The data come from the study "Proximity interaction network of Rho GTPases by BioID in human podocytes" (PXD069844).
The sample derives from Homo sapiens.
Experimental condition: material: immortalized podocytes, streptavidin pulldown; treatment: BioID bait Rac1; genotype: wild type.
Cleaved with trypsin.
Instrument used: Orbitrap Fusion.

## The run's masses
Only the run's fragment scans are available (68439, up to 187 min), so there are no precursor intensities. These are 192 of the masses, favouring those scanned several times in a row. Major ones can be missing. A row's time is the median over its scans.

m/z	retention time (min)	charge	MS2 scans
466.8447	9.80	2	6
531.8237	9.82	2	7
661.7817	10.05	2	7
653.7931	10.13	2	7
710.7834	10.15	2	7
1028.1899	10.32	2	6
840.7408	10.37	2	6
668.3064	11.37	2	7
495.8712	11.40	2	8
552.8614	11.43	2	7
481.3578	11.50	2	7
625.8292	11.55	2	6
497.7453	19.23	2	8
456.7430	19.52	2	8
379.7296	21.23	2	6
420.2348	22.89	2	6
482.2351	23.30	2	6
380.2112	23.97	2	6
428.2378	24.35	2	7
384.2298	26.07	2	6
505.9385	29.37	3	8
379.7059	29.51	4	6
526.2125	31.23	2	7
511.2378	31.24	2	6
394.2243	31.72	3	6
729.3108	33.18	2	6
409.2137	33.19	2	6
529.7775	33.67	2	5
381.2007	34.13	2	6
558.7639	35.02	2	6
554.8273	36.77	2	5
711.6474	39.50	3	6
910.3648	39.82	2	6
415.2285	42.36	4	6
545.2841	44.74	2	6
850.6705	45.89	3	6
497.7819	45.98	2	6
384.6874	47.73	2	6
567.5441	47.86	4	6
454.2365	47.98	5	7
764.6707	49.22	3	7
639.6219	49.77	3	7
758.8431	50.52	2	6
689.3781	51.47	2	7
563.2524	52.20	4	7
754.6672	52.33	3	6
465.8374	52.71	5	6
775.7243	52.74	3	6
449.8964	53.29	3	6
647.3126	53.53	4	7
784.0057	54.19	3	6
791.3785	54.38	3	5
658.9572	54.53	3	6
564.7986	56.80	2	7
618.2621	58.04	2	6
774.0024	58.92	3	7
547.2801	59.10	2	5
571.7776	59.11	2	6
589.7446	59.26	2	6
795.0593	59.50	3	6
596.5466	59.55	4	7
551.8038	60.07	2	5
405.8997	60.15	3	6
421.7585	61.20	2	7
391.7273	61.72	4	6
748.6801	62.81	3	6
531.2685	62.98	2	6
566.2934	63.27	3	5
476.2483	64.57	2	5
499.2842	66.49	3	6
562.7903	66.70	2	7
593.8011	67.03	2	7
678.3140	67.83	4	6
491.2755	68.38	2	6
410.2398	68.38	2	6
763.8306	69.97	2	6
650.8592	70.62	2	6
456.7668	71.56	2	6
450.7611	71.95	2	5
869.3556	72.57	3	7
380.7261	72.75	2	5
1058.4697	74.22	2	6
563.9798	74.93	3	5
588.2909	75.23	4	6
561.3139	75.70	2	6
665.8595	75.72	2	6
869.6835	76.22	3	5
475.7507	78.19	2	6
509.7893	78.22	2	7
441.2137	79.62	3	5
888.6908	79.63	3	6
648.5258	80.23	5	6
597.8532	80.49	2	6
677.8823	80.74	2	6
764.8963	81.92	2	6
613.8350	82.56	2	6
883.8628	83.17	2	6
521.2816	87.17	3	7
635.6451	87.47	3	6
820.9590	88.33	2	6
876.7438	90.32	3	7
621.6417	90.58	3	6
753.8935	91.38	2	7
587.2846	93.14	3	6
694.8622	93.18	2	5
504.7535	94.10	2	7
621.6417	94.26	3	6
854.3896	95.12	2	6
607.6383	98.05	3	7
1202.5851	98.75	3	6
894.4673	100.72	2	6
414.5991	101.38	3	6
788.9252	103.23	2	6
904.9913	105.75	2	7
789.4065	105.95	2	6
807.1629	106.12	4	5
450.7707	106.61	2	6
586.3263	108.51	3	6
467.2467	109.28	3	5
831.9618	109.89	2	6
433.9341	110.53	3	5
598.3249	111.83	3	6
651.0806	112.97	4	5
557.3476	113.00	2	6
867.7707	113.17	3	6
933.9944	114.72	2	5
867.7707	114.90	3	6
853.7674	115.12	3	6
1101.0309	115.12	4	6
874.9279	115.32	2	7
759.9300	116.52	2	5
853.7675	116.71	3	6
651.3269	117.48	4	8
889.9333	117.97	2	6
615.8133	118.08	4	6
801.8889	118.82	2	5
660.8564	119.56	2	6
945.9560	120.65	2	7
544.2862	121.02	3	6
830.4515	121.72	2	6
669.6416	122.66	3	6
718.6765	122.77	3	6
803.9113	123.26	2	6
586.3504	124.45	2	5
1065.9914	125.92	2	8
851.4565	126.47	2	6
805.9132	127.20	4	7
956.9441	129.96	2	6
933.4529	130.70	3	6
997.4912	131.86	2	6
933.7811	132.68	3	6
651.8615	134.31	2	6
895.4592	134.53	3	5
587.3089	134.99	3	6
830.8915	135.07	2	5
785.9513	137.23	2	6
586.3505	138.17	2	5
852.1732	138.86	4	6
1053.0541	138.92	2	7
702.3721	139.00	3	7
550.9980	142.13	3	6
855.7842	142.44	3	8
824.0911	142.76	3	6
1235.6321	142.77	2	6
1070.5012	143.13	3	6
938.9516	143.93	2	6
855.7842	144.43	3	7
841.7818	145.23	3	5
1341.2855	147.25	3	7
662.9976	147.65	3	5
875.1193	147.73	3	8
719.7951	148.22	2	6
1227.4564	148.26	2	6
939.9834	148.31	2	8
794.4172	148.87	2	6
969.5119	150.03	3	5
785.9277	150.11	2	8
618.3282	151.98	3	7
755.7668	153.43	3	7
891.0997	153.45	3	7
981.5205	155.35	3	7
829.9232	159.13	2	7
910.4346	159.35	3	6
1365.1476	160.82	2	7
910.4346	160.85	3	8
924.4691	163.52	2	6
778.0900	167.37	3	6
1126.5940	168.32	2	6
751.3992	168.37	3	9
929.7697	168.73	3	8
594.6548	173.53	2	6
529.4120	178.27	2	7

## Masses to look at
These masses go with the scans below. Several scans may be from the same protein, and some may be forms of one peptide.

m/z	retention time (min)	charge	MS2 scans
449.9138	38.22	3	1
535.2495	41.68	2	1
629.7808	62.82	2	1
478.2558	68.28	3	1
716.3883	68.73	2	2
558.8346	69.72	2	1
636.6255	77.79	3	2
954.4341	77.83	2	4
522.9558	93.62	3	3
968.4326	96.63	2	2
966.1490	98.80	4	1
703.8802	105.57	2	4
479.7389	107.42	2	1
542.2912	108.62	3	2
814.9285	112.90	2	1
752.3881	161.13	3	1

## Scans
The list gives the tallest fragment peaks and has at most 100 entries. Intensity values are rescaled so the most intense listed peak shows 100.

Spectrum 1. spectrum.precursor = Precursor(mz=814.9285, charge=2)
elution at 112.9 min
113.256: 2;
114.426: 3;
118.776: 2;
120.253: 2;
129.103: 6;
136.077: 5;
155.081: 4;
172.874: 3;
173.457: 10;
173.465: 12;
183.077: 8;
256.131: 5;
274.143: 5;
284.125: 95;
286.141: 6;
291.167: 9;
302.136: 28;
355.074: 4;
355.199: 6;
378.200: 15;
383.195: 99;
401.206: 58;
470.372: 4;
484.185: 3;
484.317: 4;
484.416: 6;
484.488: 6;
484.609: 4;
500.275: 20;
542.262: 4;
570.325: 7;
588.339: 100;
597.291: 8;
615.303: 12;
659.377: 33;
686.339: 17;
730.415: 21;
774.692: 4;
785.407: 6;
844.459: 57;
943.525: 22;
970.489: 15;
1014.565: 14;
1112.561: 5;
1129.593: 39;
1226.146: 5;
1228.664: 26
Peptide call: [Acetyl]-SATVVDAVNAAPLSGSK
Est. probability: 99%
Source protein: Pre-mRNA-splicing factor SLU7 (SLU7, O95391)
Interpreted peaks:
| m/z | ion |
|---|---|
| 129.103 | y1-H2O |
| 183.077 | b2-H2O |
| 274.143 | a3 |
| 284.125 | b3-H2O |
| 286.141 | internal VDA |
| 291.167 | y3 |
| 302.136 | b3 |
| 355.199 | internal PLSG |
| 378.200 | y4 |
| 383.195 | b4-H2O |
| 401.206 | b4 |
| 500.275 | b5 |
| 570.325 | y6-H2O |
| 588.339 | y6 |
| 597.291 | b6-H2O |
| 615.303 | b6 |
| 659.377 | y7 |
| 686.339 | b7 |
| 730.415 | y8 |
| 785.407 | b8 |
| 844.459 | y9 |
| 943.525 | y10 |
| 970.489 | b10 |
| 1014.565 | y11 |
| 1112.561 | y12-NH3 |
| 1129.593 | y12 |
| 1228.664 | y13 |

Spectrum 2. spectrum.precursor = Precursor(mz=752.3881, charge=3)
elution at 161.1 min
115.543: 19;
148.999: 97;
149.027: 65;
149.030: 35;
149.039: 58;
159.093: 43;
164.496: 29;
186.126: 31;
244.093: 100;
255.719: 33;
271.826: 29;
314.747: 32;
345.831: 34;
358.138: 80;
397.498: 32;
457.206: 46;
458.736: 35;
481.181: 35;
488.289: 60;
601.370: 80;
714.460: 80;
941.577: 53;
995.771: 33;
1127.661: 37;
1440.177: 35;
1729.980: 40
Peptide call: DQNVLSPVNC[Carboxymethyl]WNLLLNQVK
Est. probability: 90%
Source protein: SLIT-ROBO Rho GTPase-activating protein 2 (SRGAP2, O75044) (or a close relative)
Interpreted peaks:
| m/z | ion |
|---|---|
| 159.093 | Imm-W |
| 244.093 | b2 |
| 358.138 | b3 |
| 457.206 | b4 |
| 488.289 | y4 |
| 601.370 | y5 |
| 714.460 | y6 |
| 941.577 | y8 |
| 1127.661 | y9 |

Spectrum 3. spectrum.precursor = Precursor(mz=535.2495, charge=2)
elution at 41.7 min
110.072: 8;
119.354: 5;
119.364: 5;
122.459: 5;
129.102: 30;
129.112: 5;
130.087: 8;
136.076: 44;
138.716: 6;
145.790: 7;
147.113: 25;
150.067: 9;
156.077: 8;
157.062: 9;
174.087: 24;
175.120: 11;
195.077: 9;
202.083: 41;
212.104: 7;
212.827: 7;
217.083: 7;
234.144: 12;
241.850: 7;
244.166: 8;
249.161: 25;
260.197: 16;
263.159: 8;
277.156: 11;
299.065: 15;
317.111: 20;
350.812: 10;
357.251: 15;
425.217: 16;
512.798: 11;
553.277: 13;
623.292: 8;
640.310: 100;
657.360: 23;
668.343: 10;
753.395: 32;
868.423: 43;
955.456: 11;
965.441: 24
Peptide call: NSDISQSYR
Est. probability: 99%
Source protein: Protein MTSS 1 (MTSS1, O43312)
Interpreted peaks:
| m/z | ion |
|---|---|
| 136.076 | Imm-Y |
| 174.087 | a2 |
| 175.120 | y1 |
| 202.083 | b2 |
| 317.111 | b3 |
| 425.217 | y3 |
| 553.277 | y4 |
| 640.310 | y5 |
| 753.395 | y6 |
| 868.423 | y7 |
| 955.456 | y8 |

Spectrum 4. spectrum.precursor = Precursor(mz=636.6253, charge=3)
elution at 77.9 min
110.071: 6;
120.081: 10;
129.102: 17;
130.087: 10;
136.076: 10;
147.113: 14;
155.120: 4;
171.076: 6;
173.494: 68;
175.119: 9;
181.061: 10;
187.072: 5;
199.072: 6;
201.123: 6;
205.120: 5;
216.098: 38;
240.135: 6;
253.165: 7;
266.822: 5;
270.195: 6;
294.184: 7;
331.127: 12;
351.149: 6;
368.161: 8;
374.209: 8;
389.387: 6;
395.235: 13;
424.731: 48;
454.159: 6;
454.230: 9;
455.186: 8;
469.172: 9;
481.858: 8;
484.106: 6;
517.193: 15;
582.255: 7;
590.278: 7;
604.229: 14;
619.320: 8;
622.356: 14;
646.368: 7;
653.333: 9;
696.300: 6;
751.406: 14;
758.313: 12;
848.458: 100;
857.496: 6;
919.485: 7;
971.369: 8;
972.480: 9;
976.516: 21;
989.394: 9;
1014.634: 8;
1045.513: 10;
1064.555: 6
Peptide call: SQDADSPGSSGAPENLTFK
Est. probability: 99%
Source protein: Afadin (AFDN, P55196)
Interpreted peaks:
| m/z | ion |
|---|---|
| 120.081 | Imm-F |
| 129.102 | y1-H2O |
| 130.087 | y1-NH3 |
| 147.113 | y1 |
| 187.072 | internal DA |
| 199.072 | b2-NH3 |
| 216.098 | b2 |
| 294.184 | y2 |
| 331.127 | b3 |
| 395.235 | y3 |
| 424.731 | y7^2 |
| 454.230 | internal PENL |
| 517.193 | b5 |
| 604.229 | b6 |
| 622.356 | y5 |
| 751.406 | y6 |
| 758.313 | b8 |
| 848.458 | y7 |
| 919.485 | y8 |
| 971.369 | b11-H2O |
| 976.516 | y9 |
| 989.394 | b11 |
| 1045.513 | y10-H2O |

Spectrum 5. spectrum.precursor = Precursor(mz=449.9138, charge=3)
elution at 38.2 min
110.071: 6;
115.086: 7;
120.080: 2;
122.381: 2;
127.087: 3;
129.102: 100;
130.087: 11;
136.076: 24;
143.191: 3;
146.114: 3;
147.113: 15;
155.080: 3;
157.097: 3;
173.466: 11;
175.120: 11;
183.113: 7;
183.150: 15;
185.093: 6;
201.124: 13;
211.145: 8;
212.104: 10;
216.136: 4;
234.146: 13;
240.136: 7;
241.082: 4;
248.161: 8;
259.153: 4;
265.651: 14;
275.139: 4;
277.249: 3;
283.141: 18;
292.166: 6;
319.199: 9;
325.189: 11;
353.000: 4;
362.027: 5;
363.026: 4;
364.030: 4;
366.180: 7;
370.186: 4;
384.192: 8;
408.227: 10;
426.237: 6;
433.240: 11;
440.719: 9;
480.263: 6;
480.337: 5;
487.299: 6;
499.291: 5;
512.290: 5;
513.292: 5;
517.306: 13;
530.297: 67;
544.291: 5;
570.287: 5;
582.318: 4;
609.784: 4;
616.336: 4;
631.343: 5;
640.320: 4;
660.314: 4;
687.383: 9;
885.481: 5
Peptide call: YKPLNTTPNATK
Est. probability: 99%
Source protein: Serine/threonine-protein phosphatase 1 regulatory subunit 10 (PPP1R10, Q96QC0)
Interpreted peaks:
| m/z | ion |
|---|---|
| 129.102 | y1-H2O |
| 130.087 | y1-NH3 |
| 136.076 | Imm-Y |
| 147.113 | y1 |
| 248.161 | y2 |
| 265.651 | y5^2 |
| 275.139 | b2-NH3 |
| 283.141 | internal PNA |
| 292.166 | b2 |
| 319.199 | y3 |
| 325.189 | internal PLN |
| 426.237 | internal PLNT |
| 433.240 | y4 |
| 480.263 | y9^2 |
| 530.297 | y5 |
| 631.343 | y6 |

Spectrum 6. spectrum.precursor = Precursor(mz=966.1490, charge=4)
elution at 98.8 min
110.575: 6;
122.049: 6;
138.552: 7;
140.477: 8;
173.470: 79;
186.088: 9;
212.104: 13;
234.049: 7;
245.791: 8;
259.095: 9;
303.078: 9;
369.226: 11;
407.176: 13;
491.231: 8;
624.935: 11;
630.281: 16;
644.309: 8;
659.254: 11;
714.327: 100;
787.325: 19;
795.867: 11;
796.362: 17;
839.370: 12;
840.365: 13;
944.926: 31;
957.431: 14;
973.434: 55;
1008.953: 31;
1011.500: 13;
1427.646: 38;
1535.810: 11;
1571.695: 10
Peptide call: FVAYNEEEEEEDC[Carboxymethyl]SLAGPNSYPGSTGAAVGAHDAC[Carboxymethyl]R
Est. probability: 90%
Source protein: Afadin (AFDN, P55196)
Interpreted peaks:
| m/z | ion |
|---|---|
| 212.104 | internal PN |
| 259.095 | internal EE |
| 407.176 | y3 |
| 630.281 | y19^3 |
| 659.254 | y5 |
| 714.327 | y15^2 |
| 787.325 | y7 |
| 795.867 | y16^2 |
| 796.362 | y16^2 M+1 |
| 839.370 | y17^2 |
| 944.926 | y19^2 |
| 957.431 | y9 |
| 973.434 | y20^2 |
| 1008.953 | y21^2 |
| 1427.646 | y15 |

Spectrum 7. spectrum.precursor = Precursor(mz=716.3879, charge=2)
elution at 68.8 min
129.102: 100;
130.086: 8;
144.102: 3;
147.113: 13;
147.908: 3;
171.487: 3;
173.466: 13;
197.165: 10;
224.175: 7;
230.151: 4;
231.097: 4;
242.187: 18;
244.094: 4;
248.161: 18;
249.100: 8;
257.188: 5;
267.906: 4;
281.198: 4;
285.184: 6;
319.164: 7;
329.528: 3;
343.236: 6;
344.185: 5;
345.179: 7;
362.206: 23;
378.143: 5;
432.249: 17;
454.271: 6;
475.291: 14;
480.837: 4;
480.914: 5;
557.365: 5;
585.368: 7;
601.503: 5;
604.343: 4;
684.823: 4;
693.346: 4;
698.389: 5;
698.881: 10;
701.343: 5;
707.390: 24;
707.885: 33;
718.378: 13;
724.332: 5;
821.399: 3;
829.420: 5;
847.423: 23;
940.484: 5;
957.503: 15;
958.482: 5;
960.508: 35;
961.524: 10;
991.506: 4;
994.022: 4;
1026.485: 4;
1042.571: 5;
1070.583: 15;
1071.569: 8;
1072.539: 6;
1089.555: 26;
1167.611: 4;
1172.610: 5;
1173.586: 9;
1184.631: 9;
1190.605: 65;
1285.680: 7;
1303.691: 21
Peptide call: KLTELENELNTK
Est. probability: 99%
Source protein: Afadin (AFDN, P55196)
Interpreted peaks:
| m/z | ion |
|---|---|
| 129.102 | y1-H2O |
| 130.086 | y1-NH3 |
| 147.113 | y1 |
| 224.175 | b2-H2O |
| 230.151 | y2-H2O |
| 231.097 | internal TE |
| 242.187 | b2 |
| 244.094 | internal EN |
| 248.161 | y2 |
| 343.236 | b3 |
| 344.185 | internal LTE |
| 345.179 | y3-NH3 |
| 362.206 | y3 |
| 454.271 | b4-H2O |
| 475.291 | y4 |
| 585.368 | b5 |
| 604.343 | y5 |
| 701.343 | y6-NH3 |
| 707.390 | precursor-H2O^2 |
| 707.885 | precursor-NH3^2 |
| 718.378 | y6 |
| 829.420 | y7-H2O |
| 847.423 | y7 |
| 940.484 | b8-NH3 |
| 957.503 | b8 |
| 960.508 | y8 |
| 1070.583 | b9 |
| 1072.539 | y9-NH3 |
| 1089.555 | y9 |
| 1167.611 | b10-NH3 |
| 1172.610 | y10-H2O |
| 1173.586 | y10-NH3 |
| 1184.631 | b10 |
| 1190.605 | y10 |
| 1285.680 | b11 |
| 1303.691 | y11 |

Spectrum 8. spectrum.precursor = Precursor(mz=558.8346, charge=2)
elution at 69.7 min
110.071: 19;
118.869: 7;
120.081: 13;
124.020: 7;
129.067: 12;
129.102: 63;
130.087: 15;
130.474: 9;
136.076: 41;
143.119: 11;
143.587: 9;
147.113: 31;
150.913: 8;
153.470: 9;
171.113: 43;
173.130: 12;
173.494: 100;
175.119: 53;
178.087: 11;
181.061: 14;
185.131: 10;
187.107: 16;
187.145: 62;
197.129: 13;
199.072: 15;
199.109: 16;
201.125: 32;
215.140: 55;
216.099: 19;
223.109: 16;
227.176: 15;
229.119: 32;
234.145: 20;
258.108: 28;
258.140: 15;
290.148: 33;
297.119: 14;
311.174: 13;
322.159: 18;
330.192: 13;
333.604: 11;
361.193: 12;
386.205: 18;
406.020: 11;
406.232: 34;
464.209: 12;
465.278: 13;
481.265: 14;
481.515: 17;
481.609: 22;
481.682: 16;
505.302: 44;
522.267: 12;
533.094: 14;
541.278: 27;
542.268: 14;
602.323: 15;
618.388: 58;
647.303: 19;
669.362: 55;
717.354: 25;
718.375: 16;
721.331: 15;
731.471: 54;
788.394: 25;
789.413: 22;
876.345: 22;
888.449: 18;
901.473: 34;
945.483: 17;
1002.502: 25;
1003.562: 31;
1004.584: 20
Peptide call: LGSQLIVTASK
Est. probability: 99%
Source protein: Protein FAM171A1 (FAM171A1, Q5VUB5)
Interpreted peaks:
| m/z | ion |
|---|---|
| 129.102 | y1-H2O |
| 130.087 | y1-NH3 |
| 143.119 | a2 |
| 147.113 | y1 |
| 171.113 | b2 |
| 234.145 | y2 |
| 258.140 | b3 |
| 386.205 | b4 |
| 406.232 | y4 |
| 465.278 | y9-NH3^2 |
| 505.302 | y5 |
| 618.388 | y6 |
| 731.471 | y7 |
| 1003.562 | y10 |

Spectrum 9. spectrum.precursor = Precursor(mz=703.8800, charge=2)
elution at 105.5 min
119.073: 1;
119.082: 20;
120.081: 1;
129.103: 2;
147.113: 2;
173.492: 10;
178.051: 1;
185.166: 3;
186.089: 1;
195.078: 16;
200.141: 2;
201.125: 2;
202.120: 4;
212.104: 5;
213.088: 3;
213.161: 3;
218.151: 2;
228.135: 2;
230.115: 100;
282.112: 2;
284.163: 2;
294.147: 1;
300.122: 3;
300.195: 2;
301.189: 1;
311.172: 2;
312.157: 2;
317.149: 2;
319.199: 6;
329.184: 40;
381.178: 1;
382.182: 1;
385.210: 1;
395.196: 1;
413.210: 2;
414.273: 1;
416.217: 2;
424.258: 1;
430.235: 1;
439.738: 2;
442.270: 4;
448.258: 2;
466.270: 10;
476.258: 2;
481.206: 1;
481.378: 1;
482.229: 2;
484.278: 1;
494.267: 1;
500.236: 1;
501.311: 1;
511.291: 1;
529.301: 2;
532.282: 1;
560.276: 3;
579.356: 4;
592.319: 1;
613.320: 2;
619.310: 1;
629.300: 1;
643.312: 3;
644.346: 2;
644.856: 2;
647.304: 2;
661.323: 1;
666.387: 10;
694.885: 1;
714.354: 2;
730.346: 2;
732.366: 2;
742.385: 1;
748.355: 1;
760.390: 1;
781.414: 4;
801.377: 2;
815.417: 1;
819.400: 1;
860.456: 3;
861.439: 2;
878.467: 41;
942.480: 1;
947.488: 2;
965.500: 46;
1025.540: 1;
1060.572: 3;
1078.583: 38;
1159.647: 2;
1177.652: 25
Peptide call: TQVLSPDSLFTAK
Est. probability: 99%
Source protein: Afadin (AFDN, P55196)
Interpreted peaks:
| m/z | ion |
|---|---|
| 120.081 | Imm-F |
| 129.103 | y1-H2O |
| 147.113 | y1 |
| 185.166 | internal VL-CO |
| 200.141 | y2-H2O |
| 201.125 | y2-NH3 |
| 202.120 | a2 |
| 212.104 | b2-H2O |
| 213.088 | b2-NH3 |
| 213.161 | internal VL |
| 218.151 | y2 |
| 228.135 | internal QV |
| 230.115 | b2 |
| 282.112 | internal SPD-H2O |
| 300.122 | internal SPD |
| 300.195 | internal VLS |
| 301.189 | a3 |
| 311.172 | b3-H2O |
| 312.157 | b3-NH3 |
| 319.199 | y3 |
| 329.184 | b3 |
| 414.273 | a4 |
| 424.258 | b4-H2O |
| 439.738 | y8^2 |
| 442.270 | b4 |
| 448.258 | y4-H2O |
| 466.270 | y4 |
| 511.291 | b5-H2O |
| 529.301 | b5 |
| 560.276 | internal PDSLF |
| 579.356 | y5 |
| 661.323 | internal PDSLFT |
| 666.387 | y6 |
| 694.885 | precursor-H2O^2 |
| 781.414 | y7 |
| 860.456 | y8-H2O |
| 861.439 | y8-NH3 |
| 878.467 | y8 |
| 947.488 | y9-H2O |
| 965.500 | y9 |
| 1060.572 | y10-H2O |
| 1078.583 | y10 |
| 1159.647 | y11-H2O |
| 1177.652 | y11 |

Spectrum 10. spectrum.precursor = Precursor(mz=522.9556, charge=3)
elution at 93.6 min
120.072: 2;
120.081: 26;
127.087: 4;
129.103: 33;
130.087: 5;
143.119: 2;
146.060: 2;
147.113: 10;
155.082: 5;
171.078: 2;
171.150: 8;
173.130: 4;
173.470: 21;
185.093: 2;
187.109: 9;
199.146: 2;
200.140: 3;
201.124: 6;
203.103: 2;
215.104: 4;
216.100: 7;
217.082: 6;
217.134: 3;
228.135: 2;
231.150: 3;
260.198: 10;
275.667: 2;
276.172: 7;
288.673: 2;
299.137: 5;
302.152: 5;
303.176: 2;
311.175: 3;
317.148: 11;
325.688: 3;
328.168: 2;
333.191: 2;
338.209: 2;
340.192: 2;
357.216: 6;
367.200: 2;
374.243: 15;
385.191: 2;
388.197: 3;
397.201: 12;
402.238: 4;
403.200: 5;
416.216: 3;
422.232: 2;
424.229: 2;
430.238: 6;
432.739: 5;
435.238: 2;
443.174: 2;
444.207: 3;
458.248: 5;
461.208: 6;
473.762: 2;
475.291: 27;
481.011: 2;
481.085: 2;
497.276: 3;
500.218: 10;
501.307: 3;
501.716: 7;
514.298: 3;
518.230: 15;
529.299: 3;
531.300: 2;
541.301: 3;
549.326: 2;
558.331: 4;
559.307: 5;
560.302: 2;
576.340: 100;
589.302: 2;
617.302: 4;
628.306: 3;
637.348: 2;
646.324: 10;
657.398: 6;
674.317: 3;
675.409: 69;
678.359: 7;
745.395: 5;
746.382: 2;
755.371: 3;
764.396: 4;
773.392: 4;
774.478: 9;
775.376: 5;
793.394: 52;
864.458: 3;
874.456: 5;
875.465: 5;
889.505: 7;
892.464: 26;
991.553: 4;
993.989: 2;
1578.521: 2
Peptide call: FKGPFTDVVTTNLK
Est. probability: 99%
Source protein: Vesicle-associated membrane protein-associated protein A (VAPA, Q9P0L0)
Interpreted peaks:
| m/z | ion |
|---|---|
| 120.081 | Imm-F |
| 127.087 | internal GP-CO |
| 129.103 | y1-H2O |
| 130.087 | y1-NH3 |
| 147.113 | y1 |
| 155.082 | internal GP |
| 171.150 | internal VV-CO |
| 173.130 | internal VT-CO |
| 185.093 | internal TT-H2O |
| 187.109 | internal DV-CO |
| 199.146 | internal VV |
| 200.140 | internal NL-CO |
| 201.124 | internal VT |
| 203.103 | internal TT |
| 215.104 | internal DV |
| 216.100 | internal TN |
| 217.082 | internal TD |
| 228.135 | internal NL |
| 260.198 | y2 |
| 276.172 | b2 |
| 288.673 | y5^2 |
| 299.137 | internal TTN-H2O |
| 302.152 | internal GPF |
| 317.148 | internal TTN |
| 333.191 | b3 |
| 338.209 | y6^2 |
| 357.216 | y3-NH3 |
| 374.243 | y3 |
| 388.197 | b7-H2O^2 |
| 397.201 | b7^2 |
| 403.200 | internal GPFT |
| 416.216 | internal VTTN |
| 461.208 | internal PFTD |
| 475.291 | y4 |
| 558.331 | y5-H2O |
| 559.307 | b5-H2O |
| 576.340 | y5 |
| 637.348 | y12-H2O^2 |
| 657.398 | y6-H2O |
| 675.409 | y6 |
| 678.359 | b6 |
| 774.478 | y7 |
| 775.376 | b7-H2O |
| 793.394 | b7 |
| 874.456 | b8-H2O |
| 875.465 | b8-H2O M+1 |
| 889.505 | y8 |
| 892.464 | b8 |

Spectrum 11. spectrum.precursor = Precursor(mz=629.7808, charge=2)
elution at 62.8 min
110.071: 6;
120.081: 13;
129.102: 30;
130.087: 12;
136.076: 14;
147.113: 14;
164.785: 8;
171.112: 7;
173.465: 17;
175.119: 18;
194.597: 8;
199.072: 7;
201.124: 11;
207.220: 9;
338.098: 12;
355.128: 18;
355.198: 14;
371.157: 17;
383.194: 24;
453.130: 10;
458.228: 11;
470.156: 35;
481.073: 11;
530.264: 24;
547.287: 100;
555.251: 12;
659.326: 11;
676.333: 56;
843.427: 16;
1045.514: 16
Peptide call: [Gln->pyro-Glu]-QNEDIEPTSSR
Est. probability: 99%
Source protein: WD repeat-containing protein 70 (WDR70, Q9NW82)
Interpreted peaks:
| m/z | ion |
|---|---|
| 175.119 | y1 |
| 338.098 | b3-NH3 |
| 355.128 | b3 |
| 453.130 | b4-NH3 |
| 470.156 | b4 |
| 530.264 | y5-NH3 |
| 547.287 | y5 |
| 676.333 | y6 |

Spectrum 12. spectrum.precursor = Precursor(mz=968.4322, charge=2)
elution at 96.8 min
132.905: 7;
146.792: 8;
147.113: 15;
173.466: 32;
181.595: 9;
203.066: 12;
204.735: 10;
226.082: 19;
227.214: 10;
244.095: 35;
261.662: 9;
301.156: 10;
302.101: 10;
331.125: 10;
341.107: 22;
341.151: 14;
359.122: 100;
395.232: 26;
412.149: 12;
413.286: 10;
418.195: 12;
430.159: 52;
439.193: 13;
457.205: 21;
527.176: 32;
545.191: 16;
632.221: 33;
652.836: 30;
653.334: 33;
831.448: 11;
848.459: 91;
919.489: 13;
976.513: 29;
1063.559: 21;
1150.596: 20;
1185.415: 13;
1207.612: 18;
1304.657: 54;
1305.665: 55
Against scan 4, this peptide measures about 28.00 Da heavier. The peaks in common include scan 4's y1, y3, y7, y8 and y9. Moved by the same mass: that scan's b2 to 244.095, b3 to 359.122, b5 to 545.191, b6 to 632.221.
Peptide call: [Formyl]-SQDADSPGSSGAPENLTFK
Est. probability: 85%
Also possible: something else (prob. 15%)
Source protein: Afadin (AFDN, P55196)
Interpreted peaks:
| m/z | ion |
|---|---|
| 147.113 | y1 |
| 203.066 | internal DS |
| 226.082 | b2-H2O |
| 244.095 | b2 |
| 302.101 | internal DAD |
| 331.125 | a3 |
| 341.107 | b3-H2O |
| 341.151 | internal PEN |
| 359.122 | b3 |
| 395.232 | y3 |
| 412.149 | b4-H2O |
| 430.159 | b4 |
| 457.205 | internal PGSSGA |
| 527.176 | b5-H2O |
| 545.191 | b5 |
| 632.221 | b6 |
| 652.836 | y13^2 |
| 653.334 | y13^2 M+1 |
| 848.459 | y7 |
| 919.489 | y8 |
| 976.513 | y9 |
| 1063.559 | y10 |
| 1150.596 | y11 |
| 1207.612 | y12 |
| 1304.657 | y13 |
| 1305.665 | y13 M+1 |

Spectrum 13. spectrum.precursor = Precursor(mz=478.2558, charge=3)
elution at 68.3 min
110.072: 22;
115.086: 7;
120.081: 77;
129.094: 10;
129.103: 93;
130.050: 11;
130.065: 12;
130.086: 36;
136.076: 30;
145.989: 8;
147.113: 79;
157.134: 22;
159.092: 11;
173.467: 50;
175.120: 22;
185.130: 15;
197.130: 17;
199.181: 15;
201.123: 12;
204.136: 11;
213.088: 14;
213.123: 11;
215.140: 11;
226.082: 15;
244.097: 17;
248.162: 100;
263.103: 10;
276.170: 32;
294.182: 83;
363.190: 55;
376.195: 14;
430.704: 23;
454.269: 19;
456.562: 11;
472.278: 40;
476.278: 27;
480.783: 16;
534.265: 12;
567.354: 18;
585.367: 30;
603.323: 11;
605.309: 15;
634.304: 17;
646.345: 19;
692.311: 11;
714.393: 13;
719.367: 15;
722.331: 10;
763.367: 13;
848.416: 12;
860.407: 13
Compared with scan 7, the neutral mass is about 0.98 Da heavier. Recurring here: that scan's b5, y1 and y2. Shifted by that mass: scan 7's y3 to 363.190, y4 to 476.278, y6 to 719.367, y7 to 848.416.
Peptide call: KLTELENELN[Deamidated]TK
Est. probability: 99%
Source protein: Afadin (AFDN, P55196)
Interpreted peaks:
| m/z | ion |
|---|---|
| 129.103 | y1-H2O |
| 130.086 | y1-NH3 |
| 147.113 | y1 |
| 248.162 | y2 |
| 363.190 | y3 |
| 454.269 | b4-H2O |
| 472.278 | b4 |
| 476.278 | y4 |
| 567.354 | b5-H2O |
| 585.367 | b5 |
| 605.309 | y5 |
| 714.393 | b6 |
| 719.367 | y6 |
| 848.416 | y7 |

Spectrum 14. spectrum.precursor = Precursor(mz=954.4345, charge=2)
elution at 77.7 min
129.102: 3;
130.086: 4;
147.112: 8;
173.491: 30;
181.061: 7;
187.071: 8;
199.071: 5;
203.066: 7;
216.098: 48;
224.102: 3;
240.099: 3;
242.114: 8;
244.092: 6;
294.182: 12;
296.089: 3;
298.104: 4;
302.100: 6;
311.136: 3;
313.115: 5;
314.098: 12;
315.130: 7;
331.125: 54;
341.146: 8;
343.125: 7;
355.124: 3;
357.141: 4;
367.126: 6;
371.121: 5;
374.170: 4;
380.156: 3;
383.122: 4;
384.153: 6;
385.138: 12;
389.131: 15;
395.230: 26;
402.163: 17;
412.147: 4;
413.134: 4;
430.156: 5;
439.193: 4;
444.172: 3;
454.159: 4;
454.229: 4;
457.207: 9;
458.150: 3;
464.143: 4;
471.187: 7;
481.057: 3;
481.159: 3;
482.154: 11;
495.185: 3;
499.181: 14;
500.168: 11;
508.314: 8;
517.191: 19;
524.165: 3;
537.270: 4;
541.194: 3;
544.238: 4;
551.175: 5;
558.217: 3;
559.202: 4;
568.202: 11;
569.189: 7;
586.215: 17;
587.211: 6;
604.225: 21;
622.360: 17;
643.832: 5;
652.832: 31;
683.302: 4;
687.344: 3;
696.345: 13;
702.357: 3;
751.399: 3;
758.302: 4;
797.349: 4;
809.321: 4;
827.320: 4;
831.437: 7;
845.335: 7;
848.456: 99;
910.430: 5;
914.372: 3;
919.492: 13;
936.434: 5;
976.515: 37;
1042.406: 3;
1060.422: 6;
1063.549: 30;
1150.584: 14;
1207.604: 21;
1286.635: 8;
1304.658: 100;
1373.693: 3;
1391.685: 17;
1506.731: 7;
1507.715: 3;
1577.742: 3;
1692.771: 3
Same neutral mass as scan 4, at another charge and at about the same time. Recurring here: scan 4's y1, y2, y3, y5, y6, y7, y8 and y9.
Peptide call: SQDADSPGSSGAPENLTFK
Est. probability: 99%
Source protein: Afadin (AFDN, P55196)
Interpreted peaks:
| m/z | ion |
|---|---|
| 129.102 | y1-H2O |
| 130.086 | y1-NH3 |
| 147.112 | y1 |
| 187.071 | internal DA |
| 199.071 | b2-NH3 |
| 203.066 | internal DS |
| 216.098 | b2 |
| 224.102 | internal SPG-H2O |
| 242.114 | internal SPG |
| 244.092 | internal QD |
| 294.182 | y2 |
| 302.100 | internal DAD |
| 313.115 | b3-H2O |
| 314.098 | b3-NH3 |
| 315.130 | internal QDA |
| 331.125 | b3 |
| 341.146 | internal PEN |
| 357.141 | internal DSPG |
| 374.170 | a4 |
| 384.153 | b4-H2O |
| 385.138 | b4-NH3 |
| 389.131 | internal DADS |
| 395.230 | y3 |
| 402.163 | b4 |
| 430.156 | internal QDAD |
| 454.229 | internal PENL |
| 457.207 | internal PGSSGA |
| 499.181 | b5-H2O |
| 500.168 | b5-NH3 |
| 508.314 | y4 |
| 517.191 | b5 |
| 586.215 | b6-H2O |
| 604.225 | b6 |
| 622.360 | y5 |
| 643.832 | y13-H2O^2 |
| 652.832 | y13^2 |
| 687.344 | y14-H2O^2 |
| 696.345 | y14^2 |
| 751.399 | y6 |
| 758.302 | b8 |
| 827.320 | b9-H2O |
| 831.437 | y7-NH3 |
| 845.335 | b9 |
| 848.456 | y7 |
| 919.492 | y8 |
| 976.515 | y9 |
| 1042.406 | b12-H2O |
| 1060.422 | b12 |
| 1063.549 | y10 |
| 1150.584 | y11 |
| 1207.604 | y12 |
| 1286.635 | y13-H2O |
| 1304.658 | y13 |
| 1373.693 | y14-H2O |
| 1391.685 | y14 |
| 1506.731 | y15 |
| 1577.742 | y16 |
| 1692.771 | y17 |

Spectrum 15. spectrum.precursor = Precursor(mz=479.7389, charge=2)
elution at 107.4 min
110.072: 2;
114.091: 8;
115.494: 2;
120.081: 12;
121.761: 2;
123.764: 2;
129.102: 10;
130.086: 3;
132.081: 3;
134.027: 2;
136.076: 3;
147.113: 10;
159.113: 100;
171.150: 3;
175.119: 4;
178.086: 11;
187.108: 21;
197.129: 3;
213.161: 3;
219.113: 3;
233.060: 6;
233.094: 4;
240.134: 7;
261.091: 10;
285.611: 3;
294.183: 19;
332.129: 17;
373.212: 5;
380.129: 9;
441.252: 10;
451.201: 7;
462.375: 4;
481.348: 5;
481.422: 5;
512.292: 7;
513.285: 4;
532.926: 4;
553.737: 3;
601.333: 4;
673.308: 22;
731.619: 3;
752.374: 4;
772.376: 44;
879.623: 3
Peptide call: SVVC[Carboxymethyl]AFFK
Est. probability: 99%
Source protein: Zinc finger CCCH domain-containing protein 15 (ZC3H15, Q8WU90)
Interpreted peaks:
| m/z | ion |
|---|---|
| 120.081 | Imm-F |
| 129.102 | y1-H2O |
| 130.086 | y1-NH3 |
| 147.113 | y1 |
| 159.113 | a2 |
| 187.108 | b2 |
| 219.113 | internal AF |
| 233.060 | internal C[Carboxymethyl]A |
| 261.091 | internal VC[Carboxymethyl] |
| 294.183 | y2 |
| 332.129 | internal VC[Carboxymethyl]A |
| 380.129 | internal C[Carboxymethyl]AF |
| 441.252 | y3 |
| 512.292 | y4 |
| 673.308 | y5 |
| 772.376 | y6 |

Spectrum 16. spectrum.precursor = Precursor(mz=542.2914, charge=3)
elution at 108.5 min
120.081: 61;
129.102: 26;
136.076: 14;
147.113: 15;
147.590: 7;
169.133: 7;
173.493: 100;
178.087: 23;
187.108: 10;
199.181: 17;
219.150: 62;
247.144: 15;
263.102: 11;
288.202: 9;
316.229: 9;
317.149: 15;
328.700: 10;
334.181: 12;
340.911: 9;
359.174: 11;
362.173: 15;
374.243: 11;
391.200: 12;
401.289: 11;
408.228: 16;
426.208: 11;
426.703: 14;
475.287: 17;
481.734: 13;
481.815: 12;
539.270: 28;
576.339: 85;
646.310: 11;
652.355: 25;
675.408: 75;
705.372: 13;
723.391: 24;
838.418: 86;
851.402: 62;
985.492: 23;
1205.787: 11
Against scan 10, the neutral mass is about 58.01 Da heavier. Shared peaks include scan 10's y1, y3, y4, y5 and y6. Moved by the same mass, divided by the ion's charge: that scan's b2 to 334.181, b3 to 391.200, b7 to 851.402, b7^2 to 426.208.
Peptide call: FK[Carboxymethyl]GPFTDVVTTNLK
Est. probability: 75%
Also possible: something else (prob. 25%)
Source protein: Vesicle-associated membrane protein-associated protein A (VAPA, Q9P0L0), if the peptide is right
Interpreted peaks:
| m/z | ion |
|---|---|
| 120.081 | Imm-F |
| 129.102 | y1-H2O |
| 147.113 | y1 |
| 317.149 | b2-NH3 |
| 334.181 | b2 |
| 374.243 | y3 |
| 391.200 | b3 |
| 426.208 | b7^2 |
| 475.287 | y4 |
| 576.339 | y5 |
| 675.408 | y6 |
| 851.402 | b7 |

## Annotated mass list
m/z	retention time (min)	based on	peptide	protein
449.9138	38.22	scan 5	YKPLNTTPNATK	PPP1R10
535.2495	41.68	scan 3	NSDISQSYR	MTSS1
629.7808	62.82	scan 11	[Gln->pyro-Glu]-QNEDIEPTSSR	WDR70
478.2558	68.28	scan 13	KLTELENELN[Deamidated]TK	AFDN
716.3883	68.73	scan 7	KLTELENELNTK	AFDN
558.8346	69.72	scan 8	LGSQLIVTASK	FAM171A1
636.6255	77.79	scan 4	SQDADSPGSSGAPENLTFK	AFDN
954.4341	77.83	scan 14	SQDADSPGSSGAPENLTFK	AFDN
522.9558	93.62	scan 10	FKGPFTDVVTTNLK	VAPA
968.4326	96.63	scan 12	[Formyl]-SQDADSPGSSGAPENLTFK	AFDN
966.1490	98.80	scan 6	FVAYNEEEEEEDC[Carboxymethyl]SLAGPNSYPGSTGAAVGAHDAC[Carboxymethyl]R	AFDN
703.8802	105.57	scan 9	TQVLSPDSLFTAK	AFDN
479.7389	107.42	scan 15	SVVC[Carboxymethyl]AFFK	ZC3H15
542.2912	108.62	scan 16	FK[Carboxymethyl]GPFTDVVTTNLK (uncertain)	VAPA, if the peptide is right
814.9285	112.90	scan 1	[Acetyl]-SATVVDAVNAAPLSGSK	SLU7
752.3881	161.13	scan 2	DQNVLSPVNC[Carboxymethyl]WNLLLNQVK	SRGAP2 (or a close relative)

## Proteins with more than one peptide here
- Scans 4, 6, 7, 9, 12, 13 and 14: 4 peptides of Afadin (AFDN, P55196). These scans cover residues 1717-1765, 1774-1792 and 1813-1824 of its 1824 residues.